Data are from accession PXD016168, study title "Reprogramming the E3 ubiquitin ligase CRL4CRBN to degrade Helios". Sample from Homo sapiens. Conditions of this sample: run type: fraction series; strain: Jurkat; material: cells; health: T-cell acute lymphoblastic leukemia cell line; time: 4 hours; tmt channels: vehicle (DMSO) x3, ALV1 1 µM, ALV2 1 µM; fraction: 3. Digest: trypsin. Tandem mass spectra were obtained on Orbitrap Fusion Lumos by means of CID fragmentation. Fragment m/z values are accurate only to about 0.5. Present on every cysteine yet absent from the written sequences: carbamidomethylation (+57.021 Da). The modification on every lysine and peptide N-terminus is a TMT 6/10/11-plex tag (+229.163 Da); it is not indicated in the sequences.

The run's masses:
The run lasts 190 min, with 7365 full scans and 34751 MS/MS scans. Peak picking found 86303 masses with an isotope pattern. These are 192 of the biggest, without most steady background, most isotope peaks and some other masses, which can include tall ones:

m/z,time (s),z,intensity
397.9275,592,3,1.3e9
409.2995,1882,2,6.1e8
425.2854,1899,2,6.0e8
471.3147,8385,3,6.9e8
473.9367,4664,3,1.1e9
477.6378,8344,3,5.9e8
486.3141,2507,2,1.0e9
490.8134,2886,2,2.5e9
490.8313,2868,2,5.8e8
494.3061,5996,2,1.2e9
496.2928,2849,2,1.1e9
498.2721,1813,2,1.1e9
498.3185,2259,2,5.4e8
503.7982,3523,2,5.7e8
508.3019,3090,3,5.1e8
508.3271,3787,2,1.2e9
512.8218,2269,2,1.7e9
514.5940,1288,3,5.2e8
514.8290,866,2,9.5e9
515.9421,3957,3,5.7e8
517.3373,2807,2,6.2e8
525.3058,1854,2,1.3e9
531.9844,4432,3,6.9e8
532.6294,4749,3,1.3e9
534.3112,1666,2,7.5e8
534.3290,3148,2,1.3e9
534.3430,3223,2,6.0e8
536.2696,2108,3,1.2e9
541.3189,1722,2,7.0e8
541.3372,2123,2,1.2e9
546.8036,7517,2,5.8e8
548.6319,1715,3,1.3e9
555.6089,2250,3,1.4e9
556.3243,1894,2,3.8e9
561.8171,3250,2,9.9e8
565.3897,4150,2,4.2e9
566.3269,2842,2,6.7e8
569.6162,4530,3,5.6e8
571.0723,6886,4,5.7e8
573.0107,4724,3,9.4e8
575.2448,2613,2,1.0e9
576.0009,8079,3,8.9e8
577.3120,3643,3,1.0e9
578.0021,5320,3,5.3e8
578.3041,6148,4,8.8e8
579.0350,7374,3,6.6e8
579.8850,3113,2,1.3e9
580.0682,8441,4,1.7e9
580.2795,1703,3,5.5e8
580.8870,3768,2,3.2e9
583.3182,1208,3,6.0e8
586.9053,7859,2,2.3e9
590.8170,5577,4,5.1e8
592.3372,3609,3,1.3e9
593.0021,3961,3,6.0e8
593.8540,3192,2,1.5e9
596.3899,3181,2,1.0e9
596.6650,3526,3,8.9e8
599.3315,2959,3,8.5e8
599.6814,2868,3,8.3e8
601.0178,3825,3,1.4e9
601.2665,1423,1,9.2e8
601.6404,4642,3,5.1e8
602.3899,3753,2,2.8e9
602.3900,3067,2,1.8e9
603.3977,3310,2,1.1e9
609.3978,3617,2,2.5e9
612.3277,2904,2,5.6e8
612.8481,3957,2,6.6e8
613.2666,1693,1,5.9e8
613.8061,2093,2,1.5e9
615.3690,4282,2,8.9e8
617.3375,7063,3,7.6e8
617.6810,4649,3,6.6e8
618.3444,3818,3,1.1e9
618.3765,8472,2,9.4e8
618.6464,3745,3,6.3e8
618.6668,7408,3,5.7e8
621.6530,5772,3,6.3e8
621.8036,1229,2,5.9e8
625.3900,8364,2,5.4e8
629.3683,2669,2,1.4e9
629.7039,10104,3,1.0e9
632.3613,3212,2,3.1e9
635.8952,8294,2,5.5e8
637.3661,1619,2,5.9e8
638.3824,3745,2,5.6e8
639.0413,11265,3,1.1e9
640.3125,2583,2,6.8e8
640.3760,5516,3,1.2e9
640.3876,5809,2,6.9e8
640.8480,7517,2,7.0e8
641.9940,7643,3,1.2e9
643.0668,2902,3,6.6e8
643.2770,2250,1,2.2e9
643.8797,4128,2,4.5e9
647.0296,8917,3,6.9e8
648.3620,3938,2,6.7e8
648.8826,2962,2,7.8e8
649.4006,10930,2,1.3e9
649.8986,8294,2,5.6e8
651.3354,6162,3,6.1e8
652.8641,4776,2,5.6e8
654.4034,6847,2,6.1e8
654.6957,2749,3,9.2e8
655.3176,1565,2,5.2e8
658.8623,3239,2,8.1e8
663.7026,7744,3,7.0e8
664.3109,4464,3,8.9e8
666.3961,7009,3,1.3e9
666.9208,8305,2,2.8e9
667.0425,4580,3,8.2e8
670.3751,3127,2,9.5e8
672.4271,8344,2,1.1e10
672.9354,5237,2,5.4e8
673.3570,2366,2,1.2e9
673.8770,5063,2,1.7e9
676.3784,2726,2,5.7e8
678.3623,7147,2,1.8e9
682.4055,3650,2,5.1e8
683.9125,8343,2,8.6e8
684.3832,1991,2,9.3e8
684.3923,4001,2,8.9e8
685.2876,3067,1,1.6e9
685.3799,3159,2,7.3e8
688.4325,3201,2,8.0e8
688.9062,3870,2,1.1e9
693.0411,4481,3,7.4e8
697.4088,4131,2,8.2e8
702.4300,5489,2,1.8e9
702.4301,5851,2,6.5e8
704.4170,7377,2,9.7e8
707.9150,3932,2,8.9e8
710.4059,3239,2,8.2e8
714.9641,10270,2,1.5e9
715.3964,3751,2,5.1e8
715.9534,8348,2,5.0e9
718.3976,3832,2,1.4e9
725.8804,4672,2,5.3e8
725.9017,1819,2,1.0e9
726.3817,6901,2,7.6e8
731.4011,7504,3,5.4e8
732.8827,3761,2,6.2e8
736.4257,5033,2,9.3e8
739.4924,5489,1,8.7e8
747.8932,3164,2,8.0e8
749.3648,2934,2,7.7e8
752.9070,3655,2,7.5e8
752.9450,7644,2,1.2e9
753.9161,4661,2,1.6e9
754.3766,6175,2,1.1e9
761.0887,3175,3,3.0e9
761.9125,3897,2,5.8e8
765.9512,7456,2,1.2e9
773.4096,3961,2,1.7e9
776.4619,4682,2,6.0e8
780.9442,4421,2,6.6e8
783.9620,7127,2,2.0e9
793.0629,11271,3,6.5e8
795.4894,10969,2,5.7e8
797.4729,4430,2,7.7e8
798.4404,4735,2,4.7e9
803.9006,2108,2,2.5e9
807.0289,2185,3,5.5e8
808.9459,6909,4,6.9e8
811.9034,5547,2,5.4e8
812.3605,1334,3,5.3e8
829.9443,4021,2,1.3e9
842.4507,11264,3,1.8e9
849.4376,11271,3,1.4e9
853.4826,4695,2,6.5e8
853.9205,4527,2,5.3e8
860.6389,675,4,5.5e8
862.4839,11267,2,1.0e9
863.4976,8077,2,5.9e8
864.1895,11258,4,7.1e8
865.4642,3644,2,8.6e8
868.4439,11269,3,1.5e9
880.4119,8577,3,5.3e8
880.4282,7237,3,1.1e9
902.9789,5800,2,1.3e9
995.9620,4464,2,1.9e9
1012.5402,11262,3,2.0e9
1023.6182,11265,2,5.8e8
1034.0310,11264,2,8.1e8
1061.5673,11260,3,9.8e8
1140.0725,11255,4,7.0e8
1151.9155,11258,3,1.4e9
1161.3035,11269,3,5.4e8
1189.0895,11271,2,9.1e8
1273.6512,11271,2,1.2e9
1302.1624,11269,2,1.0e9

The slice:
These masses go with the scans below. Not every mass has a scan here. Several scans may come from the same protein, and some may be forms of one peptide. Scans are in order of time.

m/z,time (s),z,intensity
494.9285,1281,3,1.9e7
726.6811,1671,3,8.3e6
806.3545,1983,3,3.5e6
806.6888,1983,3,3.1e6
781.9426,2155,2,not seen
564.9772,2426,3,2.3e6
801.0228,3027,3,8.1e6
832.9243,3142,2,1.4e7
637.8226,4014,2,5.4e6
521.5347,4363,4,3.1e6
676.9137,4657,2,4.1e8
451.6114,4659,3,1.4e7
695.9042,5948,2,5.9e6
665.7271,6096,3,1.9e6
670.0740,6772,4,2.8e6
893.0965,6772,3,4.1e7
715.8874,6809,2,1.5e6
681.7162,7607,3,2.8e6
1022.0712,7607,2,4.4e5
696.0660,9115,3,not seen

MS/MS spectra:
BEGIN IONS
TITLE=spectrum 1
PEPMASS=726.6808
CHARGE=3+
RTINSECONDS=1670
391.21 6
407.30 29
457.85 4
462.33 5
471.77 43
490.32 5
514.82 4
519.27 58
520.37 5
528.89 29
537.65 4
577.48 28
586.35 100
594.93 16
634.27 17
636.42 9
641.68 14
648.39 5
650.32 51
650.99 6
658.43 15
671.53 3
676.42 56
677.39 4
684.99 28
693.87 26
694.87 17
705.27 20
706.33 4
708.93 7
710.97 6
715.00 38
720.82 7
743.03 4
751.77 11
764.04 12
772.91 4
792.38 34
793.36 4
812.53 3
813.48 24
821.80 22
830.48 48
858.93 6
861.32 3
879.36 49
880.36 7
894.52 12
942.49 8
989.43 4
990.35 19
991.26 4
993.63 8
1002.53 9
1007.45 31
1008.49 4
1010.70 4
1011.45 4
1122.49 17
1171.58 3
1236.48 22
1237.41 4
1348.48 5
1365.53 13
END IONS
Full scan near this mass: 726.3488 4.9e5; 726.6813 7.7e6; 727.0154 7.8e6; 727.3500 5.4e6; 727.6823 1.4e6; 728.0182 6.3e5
Interpreted peaks: 586.35 (b8++) | 519.27 (y5+) | 676.42 (b4+) | 650.32 (b9++) | 879.36 (y9+) | 830.48 (b13++) | 471.77 (b6++) | 792.38 (y8+) | 1007.45 (y10+) | 407.30 (b5++) | 684.99 (b10-H2O++) | 577.48 (b3+ or b8-H2O++) | 693.87 (b10++) | 813.48 (b5+) | 1236.48 (y12+) | 705.27 (y7+) | 634.27 (y6+) | 1122.49 (y11+) | 658.43 (b4-H2O+) | 1365.53 (y13+) | 764.04 (b12-H2O++) | 894.52 (b15++) | 751.77 (y14++) | 1002.53 (b17++) | 942.49 (b6+) | 993.63 (b17-H2O++) | 880.36 (y9+ isotope) | 858.93 (b14++) | 391.21 (y3+) | 1348.48 (y13-NH3+) | 648.39 (a4+) | 490.32 (b2+) | 520.37 (y5+ isotope) | 1008.49 (y10+ isotope) | 706.33 (y7+ isotope) | 772.91 (b12++) | 989.43 (y10-H2O+) | 1237.41 (y12+ isotope) | 793.36 (y8+ isotope) | 677.39 (b4+ isotope) | 1171.58 (b8+) | 861.32 (y9-H2O+)
Candidate sequences:
1. FISVHENDQSSADGASER (prob. 99%)
Source protein: Run domain Beclin-1-interacting and cysteine-rich domain-containing protein (RUBCN, Q92622)

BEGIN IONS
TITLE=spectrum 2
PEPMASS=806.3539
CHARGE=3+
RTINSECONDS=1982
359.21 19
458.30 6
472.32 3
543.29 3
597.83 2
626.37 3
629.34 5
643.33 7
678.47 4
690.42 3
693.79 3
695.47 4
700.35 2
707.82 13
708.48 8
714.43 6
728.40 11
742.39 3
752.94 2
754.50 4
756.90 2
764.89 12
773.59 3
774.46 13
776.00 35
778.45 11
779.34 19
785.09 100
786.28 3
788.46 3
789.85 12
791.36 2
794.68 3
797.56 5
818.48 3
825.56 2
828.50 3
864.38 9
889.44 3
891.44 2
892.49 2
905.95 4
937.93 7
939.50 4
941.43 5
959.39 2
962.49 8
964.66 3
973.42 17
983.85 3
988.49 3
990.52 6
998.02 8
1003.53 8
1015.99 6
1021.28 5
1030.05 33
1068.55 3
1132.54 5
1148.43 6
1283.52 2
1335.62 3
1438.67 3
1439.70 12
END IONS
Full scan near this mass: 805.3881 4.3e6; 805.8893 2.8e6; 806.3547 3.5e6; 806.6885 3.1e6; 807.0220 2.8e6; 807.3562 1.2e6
Interpreted peaks: 1030.05 (b14++) | 359.21 (y3+) | 973.42 (b13++) | 707.82 (b8++) | 764.89 (b9++) | 864.38 (b11++) | 1003.53 (y9+) | 643.33 (b7++) | 937.93 (b12++) | 1148.43 (b6+) | 1132.54 (y10+) | 939.50 (y15++) | 889.44 (y8+) | 690.42 (y6+) | 988.49 (b5+) | 828.50 (b4+) | 472.32 (y4+) | 543.29 (y5+) | 818.48 (y7+) | 700.35 (b3+)
Candidate sequences:
1. YFCQCCHENAQM(ox)AIPSR (prob. 99%)
Source protein: Run domain Beclin-1-interacting and cysteine-rich domain-containing protein (RUBCN, Q92622)

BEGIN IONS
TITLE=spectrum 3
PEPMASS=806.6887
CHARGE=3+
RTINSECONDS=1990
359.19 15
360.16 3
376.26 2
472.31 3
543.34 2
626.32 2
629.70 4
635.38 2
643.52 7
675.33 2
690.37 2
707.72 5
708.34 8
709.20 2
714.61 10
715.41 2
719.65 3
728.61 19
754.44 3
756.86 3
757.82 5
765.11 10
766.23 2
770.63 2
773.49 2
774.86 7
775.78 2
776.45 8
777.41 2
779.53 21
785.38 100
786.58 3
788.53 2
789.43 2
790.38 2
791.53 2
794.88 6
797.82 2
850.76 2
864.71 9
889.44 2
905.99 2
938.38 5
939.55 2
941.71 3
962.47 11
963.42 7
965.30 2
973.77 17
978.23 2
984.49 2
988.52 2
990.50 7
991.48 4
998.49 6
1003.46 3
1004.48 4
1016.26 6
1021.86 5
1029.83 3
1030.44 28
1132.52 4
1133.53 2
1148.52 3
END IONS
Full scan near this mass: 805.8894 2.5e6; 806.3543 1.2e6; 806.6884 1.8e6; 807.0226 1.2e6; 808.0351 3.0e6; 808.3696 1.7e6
Interpreted peaks: 973.77 (b13++) | 359.19 (y3+) | 765.11 (b9++) | 864.71 (b11++) | 1132.52 (y10+) | 1003.46 (y9+) | 360.16 (y3+ isotope) | 1148.52 (b6+) | 472.31 (y4+) | 889.44 (y8+) | 1133.53 (y10+ isotope)
Candidate sequences:
1. YFCQCCHENAQM(ox)AIPSR via the M+1 peak (prob. 98%)
Source protein: Run domain Beclin-1-interacting and cysteine-rich domain-containing protein (RUBCN, Q92622)

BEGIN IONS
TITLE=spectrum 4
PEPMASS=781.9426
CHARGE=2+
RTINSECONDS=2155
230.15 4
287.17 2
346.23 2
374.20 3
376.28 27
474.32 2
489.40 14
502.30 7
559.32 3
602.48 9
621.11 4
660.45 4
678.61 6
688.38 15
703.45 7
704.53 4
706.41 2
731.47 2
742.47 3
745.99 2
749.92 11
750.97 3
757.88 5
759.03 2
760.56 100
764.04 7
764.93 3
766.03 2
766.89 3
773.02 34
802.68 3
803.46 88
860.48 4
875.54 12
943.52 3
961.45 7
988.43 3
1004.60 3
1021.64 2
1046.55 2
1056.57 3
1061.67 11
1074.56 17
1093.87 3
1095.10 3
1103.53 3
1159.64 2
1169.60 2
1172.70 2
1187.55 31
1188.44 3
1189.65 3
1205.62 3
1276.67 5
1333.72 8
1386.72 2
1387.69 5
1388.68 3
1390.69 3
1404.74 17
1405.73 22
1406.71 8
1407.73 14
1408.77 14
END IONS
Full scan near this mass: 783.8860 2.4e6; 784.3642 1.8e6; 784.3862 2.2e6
Interpreted peaks: 760.56 (y5+) | 803.46 (b6+) | 773.02 (p-H2O++) | 1187.55 (b10+) | 376.28 (y1+) | 1074.56 (b9+) | 688.38 (b5+) | 489.40 (y2+) | 875.54 (y6+) | 1061.67 (y8+) | 602.48 (y3+) | 961.45 (b8+) | 502.30 (b3+) | 703.45 (y4+) | 1276.67 (y10+) | 660.45 (a5+) | 860.48 (b7+) | 704.53 (y4+ isotope) | 374.20 (b2+) | 1056.57 (b9-H2O+) | 742.47 (y5-H2O+) | 559.32 (b4+) | 1188.44 (b10+ isotope) | 943.52 (b8-H2O+) | 1004.60 (y7+) | 1172.70 (y9-NH3+) | 1046.55 (a9+) | 474.32 (a3+) | 346.23 (a2+) | 1169.60 (b10-H2O+) | 287.17 (b1+)
Candidate sequences:
1. GSQGEDGTLIK (prob. 99%)
Source protein: Mitogen-activated protein kinase-binding protein 1 (MAPKBP1, O60336)

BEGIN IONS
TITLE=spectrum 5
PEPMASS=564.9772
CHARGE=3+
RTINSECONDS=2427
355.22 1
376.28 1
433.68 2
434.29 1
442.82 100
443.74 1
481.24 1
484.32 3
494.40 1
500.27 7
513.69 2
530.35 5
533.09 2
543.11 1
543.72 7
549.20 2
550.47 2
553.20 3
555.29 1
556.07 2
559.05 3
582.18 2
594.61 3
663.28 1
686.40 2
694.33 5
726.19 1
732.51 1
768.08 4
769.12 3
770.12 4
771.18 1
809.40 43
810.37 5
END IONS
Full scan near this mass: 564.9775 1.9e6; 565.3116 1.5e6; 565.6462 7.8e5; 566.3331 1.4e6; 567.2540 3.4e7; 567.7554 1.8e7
Interpreted peaks: 442.82 (y6++) | 809.40 (b5+) | 500.27 (y7++) | 530.35 (y3+) | 694.33 (b4+) | 810.37 (b5+ isotope)
Candidate sequences:
1. GMFEDPTRPGK (prob. 90%)
Source protein: Transcription factor E2F2 (E2F2, Q14209)

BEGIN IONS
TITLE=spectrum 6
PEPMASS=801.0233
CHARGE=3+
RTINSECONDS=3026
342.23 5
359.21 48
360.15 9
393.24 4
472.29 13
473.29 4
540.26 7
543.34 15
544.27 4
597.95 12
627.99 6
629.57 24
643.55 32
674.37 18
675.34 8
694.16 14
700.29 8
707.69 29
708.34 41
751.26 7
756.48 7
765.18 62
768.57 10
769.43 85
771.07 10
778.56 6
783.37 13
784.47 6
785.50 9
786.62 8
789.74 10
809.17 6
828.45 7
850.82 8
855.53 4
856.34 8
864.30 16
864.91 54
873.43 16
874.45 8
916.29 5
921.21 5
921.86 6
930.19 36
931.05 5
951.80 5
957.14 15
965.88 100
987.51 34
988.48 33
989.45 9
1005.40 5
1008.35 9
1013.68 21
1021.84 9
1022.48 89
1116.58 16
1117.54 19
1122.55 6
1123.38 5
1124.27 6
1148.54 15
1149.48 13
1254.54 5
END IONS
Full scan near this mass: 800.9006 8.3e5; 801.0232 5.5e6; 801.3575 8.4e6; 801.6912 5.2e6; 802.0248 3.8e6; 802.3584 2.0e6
Compared with scan 2, this peptide measures about 15.99 Da lighter. Shared peaks include scan 2's b4+, b6+, b7++, b9++, b11++, y3+, y4+ and y5+. Moved by the same mass, divided by the ion's charge: that scan's b12++ to 930.19, b13++ to 965.88, b14++ to 1021.84, y6+ to 674.37, y8+ to 873.43.
Interpreted peaks: 965.88 (b13++) | 765.18 (b9++) | 359.21 (y3+) | 930.19 (b12++) | 987.51 (y9+) | 643.55 (b7++) | 707.69 (b8++ or y12++) | 674.37 (y6+) | 1116.58 (y10+) | 873.43 (y8+) | 864.30 (b11++) | 1148.54 (b6+) | 543.34 (y5+) | 1149.48 (b6+ isotope) | 472.29 (y4+) | 1021.84 (b14++) | 785.50 (y7-NH3+) | 360.15 (y3+ isotope) | 874.45 (y8+ isotope) | 675.34 (y6+ isotope) | 700.29 (b3+) | 828.45 (b4+) | 540.26 (b2+) | 342.23 (y3-NH3+) | 1005.40 (y16++) | 473.29 (y4+ isotope) | 393.24 (b1+) | 544.27 (y5+ isotope)
Candidate sequences:
1. YFCQCCHENAQMAIPSR (prob. 99%)
Source protein: Run domain Beclin-1-interacting and cysteine-rich domain-containing protein (RUBCN, Q92622)

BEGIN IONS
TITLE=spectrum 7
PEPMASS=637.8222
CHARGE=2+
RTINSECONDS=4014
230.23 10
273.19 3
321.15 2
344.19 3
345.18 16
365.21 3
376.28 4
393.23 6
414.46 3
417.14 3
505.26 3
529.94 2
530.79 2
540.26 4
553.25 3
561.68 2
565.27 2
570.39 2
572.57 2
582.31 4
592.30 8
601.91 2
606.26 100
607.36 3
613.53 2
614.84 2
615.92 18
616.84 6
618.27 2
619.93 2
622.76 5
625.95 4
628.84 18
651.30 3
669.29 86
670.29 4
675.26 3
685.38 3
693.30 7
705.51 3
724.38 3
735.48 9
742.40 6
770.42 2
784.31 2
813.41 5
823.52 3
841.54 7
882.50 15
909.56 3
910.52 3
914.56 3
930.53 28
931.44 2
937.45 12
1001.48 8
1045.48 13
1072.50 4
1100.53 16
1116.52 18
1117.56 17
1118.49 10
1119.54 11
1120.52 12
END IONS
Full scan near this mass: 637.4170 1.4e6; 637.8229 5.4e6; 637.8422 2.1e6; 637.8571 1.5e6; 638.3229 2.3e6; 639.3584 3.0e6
Interpreted peaks: 606.26 (b4+) | 669.29 (y5+) | 628.84 (p-H2O++) | 1100.53 (b8+) | 937.45 (b7+) | 693.30 (b5+) | 670.29 (y5+ isotope) | 582.31 (y4+) | 1072.50 (a8+) | 651.30 (y5-H2O+) | 344.19 (b2+) | 675.26 (b5-H2O+) | 607.36 (b4+ isotope) | 784.31 (y6+) | 565.27 (y4-NH3+) | 321.15 (y2-NH3+)
Candidate sequences:
1. GGFDSPFYR (prob. 99%)
Source protein: Hamartin (TSC1, Q92574)

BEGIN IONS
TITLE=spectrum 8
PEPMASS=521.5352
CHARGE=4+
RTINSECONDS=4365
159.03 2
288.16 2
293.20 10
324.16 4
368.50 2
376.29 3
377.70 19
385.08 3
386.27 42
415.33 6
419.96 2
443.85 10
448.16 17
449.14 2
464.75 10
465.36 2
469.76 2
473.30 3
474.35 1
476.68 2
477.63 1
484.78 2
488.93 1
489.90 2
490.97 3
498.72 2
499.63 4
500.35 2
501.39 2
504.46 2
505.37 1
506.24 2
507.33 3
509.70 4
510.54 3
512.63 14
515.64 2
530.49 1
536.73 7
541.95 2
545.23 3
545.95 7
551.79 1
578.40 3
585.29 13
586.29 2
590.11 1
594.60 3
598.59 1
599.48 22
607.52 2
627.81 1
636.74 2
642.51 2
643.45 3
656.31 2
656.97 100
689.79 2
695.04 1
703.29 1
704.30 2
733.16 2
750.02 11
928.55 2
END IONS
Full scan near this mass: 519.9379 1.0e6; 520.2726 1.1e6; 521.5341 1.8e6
Interpreted peaks: 656.97 (b8++) | 386.27 (y5++ or y9+++) | 599.48 (b7++ or b11+++) | 448.16 (y3+) | 585.29 (y4+) | 750.02 (b9++) | 293.20 (y4++) | 443.85 (y6++) | 464.75 (b4++) | 415.33 (b3++) | 578.40 (y9++) | 449.14 (y3+ isotope) | 586.29 (y4+ isotope) | 541.95 (b6++)
Candidate sequences:
1. KIEVPGDDWHCLR (prob. 99%)
Source protein: FHF complex subunit HOOK-interacting protein 1B (FHIP1B, Q8N612)

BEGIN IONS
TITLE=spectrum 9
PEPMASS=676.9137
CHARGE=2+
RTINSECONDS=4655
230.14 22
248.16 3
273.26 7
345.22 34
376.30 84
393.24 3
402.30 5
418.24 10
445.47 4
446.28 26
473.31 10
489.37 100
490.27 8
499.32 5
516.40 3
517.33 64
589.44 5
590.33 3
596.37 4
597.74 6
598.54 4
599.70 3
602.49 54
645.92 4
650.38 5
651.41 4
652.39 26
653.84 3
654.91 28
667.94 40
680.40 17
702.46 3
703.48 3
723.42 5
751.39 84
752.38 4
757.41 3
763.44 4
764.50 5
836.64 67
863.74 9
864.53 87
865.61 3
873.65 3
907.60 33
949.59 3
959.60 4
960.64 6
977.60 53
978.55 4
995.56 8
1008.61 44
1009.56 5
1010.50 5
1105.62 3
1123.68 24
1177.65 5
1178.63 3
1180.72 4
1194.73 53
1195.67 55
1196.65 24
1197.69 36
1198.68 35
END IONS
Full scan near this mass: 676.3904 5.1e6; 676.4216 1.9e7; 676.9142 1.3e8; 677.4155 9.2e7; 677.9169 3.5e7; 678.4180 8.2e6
Interpreted peaks: 489.37 (y2+ or a3+) | 864.53 (b6+) | 751.39 (b5+) | 376.30 (y1+) | 836.64 (y5+) | 517.33 (b3+) | 602.49 (y3+) | 977.60 (b7+) | 1008.61 (y7+) | 667.94 (p-H2O++) | 345.22 (b1+) | 907.60 (y6+) | 652.39 (a4+) | 446.28 (b2+) | 680.40 (b4+) | 418.24 (a2+) | 499.32 (b3-H2O+) | 723.42 (a5+) | 1009.56 (y7+ isotope) | 959.60 (b7-H2O+) | 978.55 (b7+ isotope) | 752.38 (b5+ isotope) | 865.61 (b6+ isotope) | 949.59 (a7+)
Candidate sequences:
1. DTAYAIIK (prob. 99%)
Source protein: ATPase family AAA domain-containing protein 2 (ATAD2, Q6PL18)

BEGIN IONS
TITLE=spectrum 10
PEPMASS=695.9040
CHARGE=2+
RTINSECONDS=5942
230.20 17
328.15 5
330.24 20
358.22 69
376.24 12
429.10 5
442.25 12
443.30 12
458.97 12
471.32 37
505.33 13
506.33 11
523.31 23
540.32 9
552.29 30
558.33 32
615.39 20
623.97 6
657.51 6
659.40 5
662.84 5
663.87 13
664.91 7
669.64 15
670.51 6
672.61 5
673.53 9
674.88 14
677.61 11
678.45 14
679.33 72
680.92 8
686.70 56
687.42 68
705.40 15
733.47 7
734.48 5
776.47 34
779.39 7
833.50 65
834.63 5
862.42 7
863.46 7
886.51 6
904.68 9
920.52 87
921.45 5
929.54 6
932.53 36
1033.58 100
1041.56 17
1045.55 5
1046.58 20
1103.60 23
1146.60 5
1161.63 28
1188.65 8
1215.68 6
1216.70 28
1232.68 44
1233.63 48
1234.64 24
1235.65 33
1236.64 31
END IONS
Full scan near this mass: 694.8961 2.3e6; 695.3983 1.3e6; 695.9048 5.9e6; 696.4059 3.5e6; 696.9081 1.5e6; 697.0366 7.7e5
Interpreted peaks: 1033.58 (y10+) | 920.52 (y9+) | 358.22 (b1+) | 833.50 (y8+) | 686.70 (p-H2O++) | 471.32 (b2+) | 932.53 (b7+) | 776.47 (b5+) | 558.33 (y5+ or b3+) | 1216.70 (b10+) | 1103.60 (b9+) | 1046.58 (b8+) | 615.39 (y6+) | 330.24 (a1+) | 705.40 (b4+) | 442.25 (y4-NH3+) | 443.30 (a2+) | 540.32 (b3-H2O+) | 1188.65 (a10+) | 834.63 (y8+ isotope) | 328.15 (y3-NH3+) | 921.45 (y9+ isotope)
Candidate sequences:
1. QLSFAGVNGLR (prob. 99%)
Source protein: Histone-lysine N-methyltransferase 2A (KMT2A, Q03164)

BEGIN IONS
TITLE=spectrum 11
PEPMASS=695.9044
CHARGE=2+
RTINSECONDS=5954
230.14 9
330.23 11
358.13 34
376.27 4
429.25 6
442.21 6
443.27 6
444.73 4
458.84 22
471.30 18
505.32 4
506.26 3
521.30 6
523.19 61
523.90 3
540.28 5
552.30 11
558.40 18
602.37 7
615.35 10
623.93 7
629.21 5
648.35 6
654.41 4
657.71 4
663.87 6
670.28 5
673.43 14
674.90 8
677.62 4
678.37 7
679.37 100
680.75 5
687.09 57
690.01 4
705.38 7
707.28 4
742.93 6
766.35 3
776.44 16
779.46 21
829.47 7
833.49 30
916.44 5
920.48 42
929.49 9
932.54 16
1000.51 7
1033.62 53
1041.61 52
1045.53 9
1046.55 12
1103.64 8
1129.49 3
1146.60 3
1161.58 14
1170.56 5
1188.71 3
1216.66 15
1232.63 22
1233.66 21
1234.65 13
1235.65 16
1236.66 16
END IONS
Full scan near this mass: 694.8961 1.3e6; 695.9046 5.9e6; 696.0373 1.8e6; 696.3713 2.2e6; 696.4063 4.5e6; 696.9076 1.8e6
The same precursor as scan 10 and at about the same time. The peaks in common include scan 10's b7+, b8+, b9+, b10+, y6+, y8+, y9+ and y10+.
Interpreted peaks: 687.09 (p-H2O++) | 1033.62 (y10+) | 920.48 (y9+) | 358.13 (b1+) | 833.49 (y8+) | 471.30 (b2+) | 558.40 (b3+ or y5+) | 776.44 (b5+) | 932.54 (b7+) | 1216.66 (b10+) | 1046.55 (b8+) | 330.23 (a1+) | 615.35 (y6+) | 1103.64 (b9+) | 705.38 (b4+) | 443.27 (a2+) | 442.21 (y4-NH3+) | 1188.71 (a10+)
Candidate sequences:
1. QLSFAGVNGLR (prob. 99%)
Source protein: Histone-lysine N-methyltransferase 2A (KMT2A, Q03164)

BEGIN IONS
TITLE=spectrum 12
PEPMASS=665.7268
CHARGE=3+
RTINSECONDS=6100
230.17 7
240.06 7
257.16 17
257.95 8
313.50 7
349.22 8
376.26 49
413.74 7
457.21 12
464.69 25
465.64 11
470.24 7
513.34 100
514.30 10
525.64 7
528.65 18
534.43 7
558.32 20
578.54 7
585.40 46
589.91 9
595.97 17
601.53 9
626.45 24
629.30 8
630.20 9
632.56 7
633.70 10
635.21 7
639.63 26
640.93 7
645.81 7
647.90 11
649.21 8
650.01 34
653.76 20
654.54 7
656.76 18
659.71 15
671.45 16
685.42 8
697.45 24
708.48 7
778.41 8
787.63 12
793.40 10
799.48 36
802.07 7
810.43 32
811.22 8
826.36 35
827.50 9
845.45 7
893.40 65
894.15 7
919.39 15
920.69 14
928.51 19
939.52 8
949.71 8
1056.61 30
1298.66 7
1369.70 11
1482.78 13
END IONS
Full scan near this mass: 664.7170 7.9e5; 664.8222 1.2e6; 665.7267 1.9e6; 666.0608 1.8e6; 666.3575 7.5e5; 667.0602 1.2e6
Interpreted peaks: 513.34 (y2+) | 376.26 (y1+) | 585.40 (b8++) | 799.48 (b5+) | 826.36 (y5+ or y12++) | 650.01 (b9++) | 810.43 (b12++) | 1056.61 (b7+) | 464.69 (b6++) | 697.45 (y4+) | 626.45 (y3+) | 558.32 (b3+) | 928.51 (b6+) | 528.65 (b7++) | 257.16 (y2++) | 671.45 (b4+) | 659.71 (p-H2O+++) | 1482.78 (b11+) | 457.21 (b2+) | 1369.70 (b10+) | 514.30 (y2+ isotope) | 589.91 (y8-H2O++) | 349.22 (y4++) | 685.42 (b10++) | 939.52 (y6+) | 470.24 (y6++) | 413.74 (y5++) | 640.93 (b9-H2O++) | 534.43 (y7++) | 1298.66 (b9+)
Candidate sequences:
1. NITLQEQIEAIHK (prob. 99%)
Source protein: Splicing factor 3A subunit 1 (SF3A1, Q15459)

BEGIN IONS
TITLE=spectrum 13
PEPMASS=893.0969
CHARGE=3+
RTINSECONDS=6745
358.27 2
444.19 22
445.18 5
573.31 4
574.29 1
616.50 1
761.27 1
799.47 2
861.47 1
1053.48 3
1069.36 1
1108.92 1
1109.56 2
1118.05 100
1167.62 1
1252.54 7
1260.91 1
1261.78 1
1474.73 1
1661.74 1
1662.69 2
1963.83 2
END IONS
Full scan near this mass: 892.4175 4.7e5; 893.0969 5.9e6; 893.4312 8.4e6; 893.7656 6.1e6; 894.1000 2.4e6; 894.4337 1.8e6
Interpreted peaks: 444.19 (y4+) | 1252.54 (b20++) | 445.18 (y4+ isotope) | 573.31 (b3+) | 1053.48 (y18++) | 799.47 (b5+) | 574.29 (b3+ isotope)
Candidate sequences:
1. DIDLICSNALEYNPDRDPGDR (prob. 90%)
Source protein: ATPase family AAA domain-containing protein 2 (ATAD2, Q6PL18)

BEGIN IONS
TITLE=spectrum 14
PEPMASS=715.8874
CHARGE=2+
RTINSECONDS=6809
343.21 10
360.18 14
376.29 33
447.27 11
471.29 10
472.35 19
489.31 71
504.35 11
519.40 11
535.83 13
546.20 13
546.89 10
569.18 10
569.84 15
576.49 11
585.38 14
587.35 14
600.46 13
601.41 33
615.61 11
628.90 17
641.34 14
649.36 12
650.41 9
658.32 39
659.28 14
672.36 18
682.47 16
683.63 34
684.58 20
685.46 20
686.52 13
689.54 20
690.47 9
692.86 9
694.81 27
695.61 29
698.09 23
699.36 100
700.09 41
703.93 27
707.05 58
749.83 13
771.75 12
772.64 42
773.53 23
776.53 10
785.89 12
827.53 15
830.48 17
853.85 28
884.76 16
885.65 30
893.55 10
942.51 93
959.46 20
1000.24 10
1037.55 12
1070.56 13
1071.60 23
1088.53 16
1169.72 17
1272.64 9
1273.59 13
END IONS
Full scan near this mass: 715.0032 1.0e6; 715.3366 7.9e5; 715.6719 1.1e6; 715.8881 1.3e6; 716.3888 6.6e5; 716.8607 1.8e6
Interpreted peaks: 942.51 (b6+) | 489.31 (y4+) | 707.05 (p-H2O++) | 601.41 (b3+) | 1071.60 (b7+) | 959.46 (y8+) | 472.35 (b2+) | 830.48 (y7+) | 1088.53 (y9+) | 827.53 (b5+) | 360.18 (y3+) | 1070.56 (y9-H2O+) | 343.21 (b1+ or y3-NH3+) | 471.29 (y4-H2O+ or y8-H2O++)
Candidate sequences:
1. LEEILDEANR (prob. 98%)
Source protein: Proline/serine-rich coiled-coil protein 1 (PSRC1, Q6PGN9)

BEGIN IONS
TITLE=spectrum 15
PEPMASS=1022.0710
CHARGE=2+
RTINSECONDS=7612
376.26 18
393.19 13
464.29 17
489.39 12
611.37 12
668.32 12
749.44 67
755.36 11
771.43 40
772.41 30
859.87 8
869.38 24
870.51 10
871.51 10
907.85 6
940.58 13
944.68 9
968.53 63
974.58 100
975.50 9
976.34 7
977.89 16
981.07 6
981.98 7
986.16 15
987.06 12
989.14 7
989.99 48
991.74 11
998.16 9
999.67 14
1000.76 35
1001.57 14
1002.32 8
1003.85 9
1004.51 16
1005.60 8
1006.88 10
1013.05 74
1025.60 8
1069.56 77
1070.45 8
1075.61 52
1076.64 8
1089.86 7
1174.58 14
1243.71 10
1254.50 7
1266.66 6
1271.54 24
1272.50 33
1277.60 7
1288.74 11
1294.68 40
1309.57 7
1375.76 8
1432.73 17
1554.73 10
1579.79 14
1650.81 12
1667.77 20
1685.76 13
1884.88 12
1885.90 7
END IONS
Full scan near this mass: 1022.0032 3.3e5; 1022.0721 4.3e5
Interpreted peaks: 974.58 (y6+) | 1069.56 (b8+) | 1013.05 (p-H2O++) | 749.44 (y4+) | 968.53 (b7+) | 1075.61 (y7+) | 1294.68 (b10+) | 869.38 (b6+) | 1667.77 (b13+) | 376.26 (y1+) | 464.29 (b2+) | 1432.73 (y11+) | 1579.79 (y12+) | 1174.58 (y8+) | 393.19 (b1+) | 1650.81 (y13+ or b13-NH3+) | 611.37 (b3+) | 668.32 (b4+) | 489.39 (y2+) | 1288.74 (y9+) | 755.36 (b5+) | 1554.73 (b12+) | 870.51 (b6+ isotope) | 975.50 (y6+ isotope) | 1076.64 (y7+ isotope) | 1070.45 (b8+ isotope) | 1375.76 (y10+) | 1277.60 (b10-NH3+) | 1266.66 (a10+)
Candidate sequences:
1. YAFGSNVTPQPYLK (prob. 99%)
Source protein: Transcriptional adapter 1 (TADA1, Q96BN2)

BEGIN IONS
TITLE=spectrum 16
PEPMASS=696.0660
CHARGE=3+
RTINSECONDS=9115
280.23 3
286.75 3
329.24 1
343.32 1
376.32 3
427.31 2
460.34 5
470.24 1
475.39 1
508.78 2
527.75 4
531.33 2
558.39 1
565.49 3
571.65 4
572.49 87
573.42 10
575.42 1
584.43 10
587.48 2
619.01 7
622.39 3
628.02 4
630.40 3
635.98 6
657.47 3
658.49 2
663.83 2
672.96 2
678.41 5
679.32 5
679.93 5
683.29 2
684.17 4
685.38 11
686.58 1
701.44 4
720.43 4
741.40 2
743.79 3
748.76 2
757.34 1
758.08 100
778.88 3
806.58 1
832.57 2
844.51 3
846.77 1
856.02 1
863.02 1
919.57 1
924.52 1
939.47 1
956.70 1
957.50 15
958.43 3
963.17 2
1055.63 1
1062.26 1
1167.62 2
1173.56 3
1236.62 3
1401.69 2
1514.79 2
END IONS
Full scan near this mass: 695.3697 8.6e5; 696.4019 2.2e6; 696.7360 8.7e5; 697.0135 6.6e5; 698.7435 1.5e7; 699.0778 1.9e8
Interpreted peaks: 758.08 (b12++) | 572.49 (y3+) | 957.50 (b7+) | 685.38 (y4+) | 573.42 (y3+ isotope) | 584.43 (b9++) | 619.01 (b10-H2O++) | 460.34 (b2+) | 628.02 (b10++) | 701.44 (b11++) | 527.75 (b8++) | 565.49 (y8++) | 286.75 (y3++) | 1236.62 (b10-H2O+) | 376.32 (y1+) | 958.43 (b7+ isotope) | 1167.62 (b9+) | 1514.79 (b12+) | 686.58 (y4+ isotope)
Candidate sequences:
1. TEPPSSEPISFIPVK (prob. 99%)
Source protein: Nuclear exosome regulator NRDE2 (NRDE2, Q9H7Z3)

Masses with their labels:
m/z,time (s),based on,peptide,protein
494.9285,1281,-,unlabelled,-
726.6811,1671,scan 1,FISVHENDQSSADGASER,RUBCN
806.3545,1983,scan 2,YFCQCCHENAQM(ox)AIPSR,RUBCN
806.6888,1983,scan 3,YFCQCCHENAQM(ox)AIPSR via the M+1 peak,RUBCN
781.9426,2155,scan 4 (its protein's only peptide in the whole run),GSQGEDGTLIK,MAPKBP1 (rests on one peptide)
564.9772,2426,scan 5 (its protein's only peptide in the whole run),GMFEDPTRPGK,E2F2 (rests on one peptide)
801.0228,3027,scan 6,YFCQCCHENAQMAIPSR,RUBCN
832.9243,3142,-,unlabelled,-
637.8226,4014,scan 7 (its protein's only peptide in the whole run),GGFDSPFYR,TSC1 (rests on one peptide)
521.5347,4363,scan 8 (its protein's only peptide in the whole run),KIEVPGDDWHCLR,FHIP1B (rests on one peptide)
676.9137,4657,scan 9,DTAYAIIK,ATAD2
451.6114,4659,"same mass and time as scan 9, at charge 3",DTAYAIIK,ATAD2
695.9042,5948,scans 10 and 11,QLSFAGVNGLR,KMT2A
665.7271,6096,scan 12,NITLQEQIEAIHK,SF3A1
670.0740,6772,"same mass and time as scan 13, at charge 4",DIDLICSNALEYNPDRDPGDR,ATAD2
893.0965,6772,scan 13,DIDLICSNALEYNPDRDPGDR,ATAD2
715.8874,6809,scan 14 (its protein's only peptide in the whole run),LEEILDEANR,PSRC1 (rests on one peptide)
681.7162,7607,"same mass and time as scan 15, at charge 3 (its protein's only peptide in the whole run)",YAFGSNVTPQPYLK,TADA1 (rests on one peptide)
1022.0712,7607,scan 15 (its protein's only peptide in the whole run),YAFGSNVTPQPYLK,TADA1 (rests on one peptide)
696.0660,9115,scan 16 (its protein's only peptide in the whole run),TEPPSSEPISFIPVK,NRDE2 (rests on one peptide)

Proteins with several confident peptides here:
- Scans 1, 2, 3 and 6: 2 peptides of Run domain Beclin-1-interacting and cysteine-rich domain-containing protein (RUBCN, Q92622). These scans cover residues 102-119 and 745-761 of its 972 residues.
- Scans 9 and 13: 2 peptides of ATPase family AAA domain-containing protein 2 (ATAD2, Q6PL18). These scans cover residues 1052-1072 and 1083-1090 of its 1390 residues.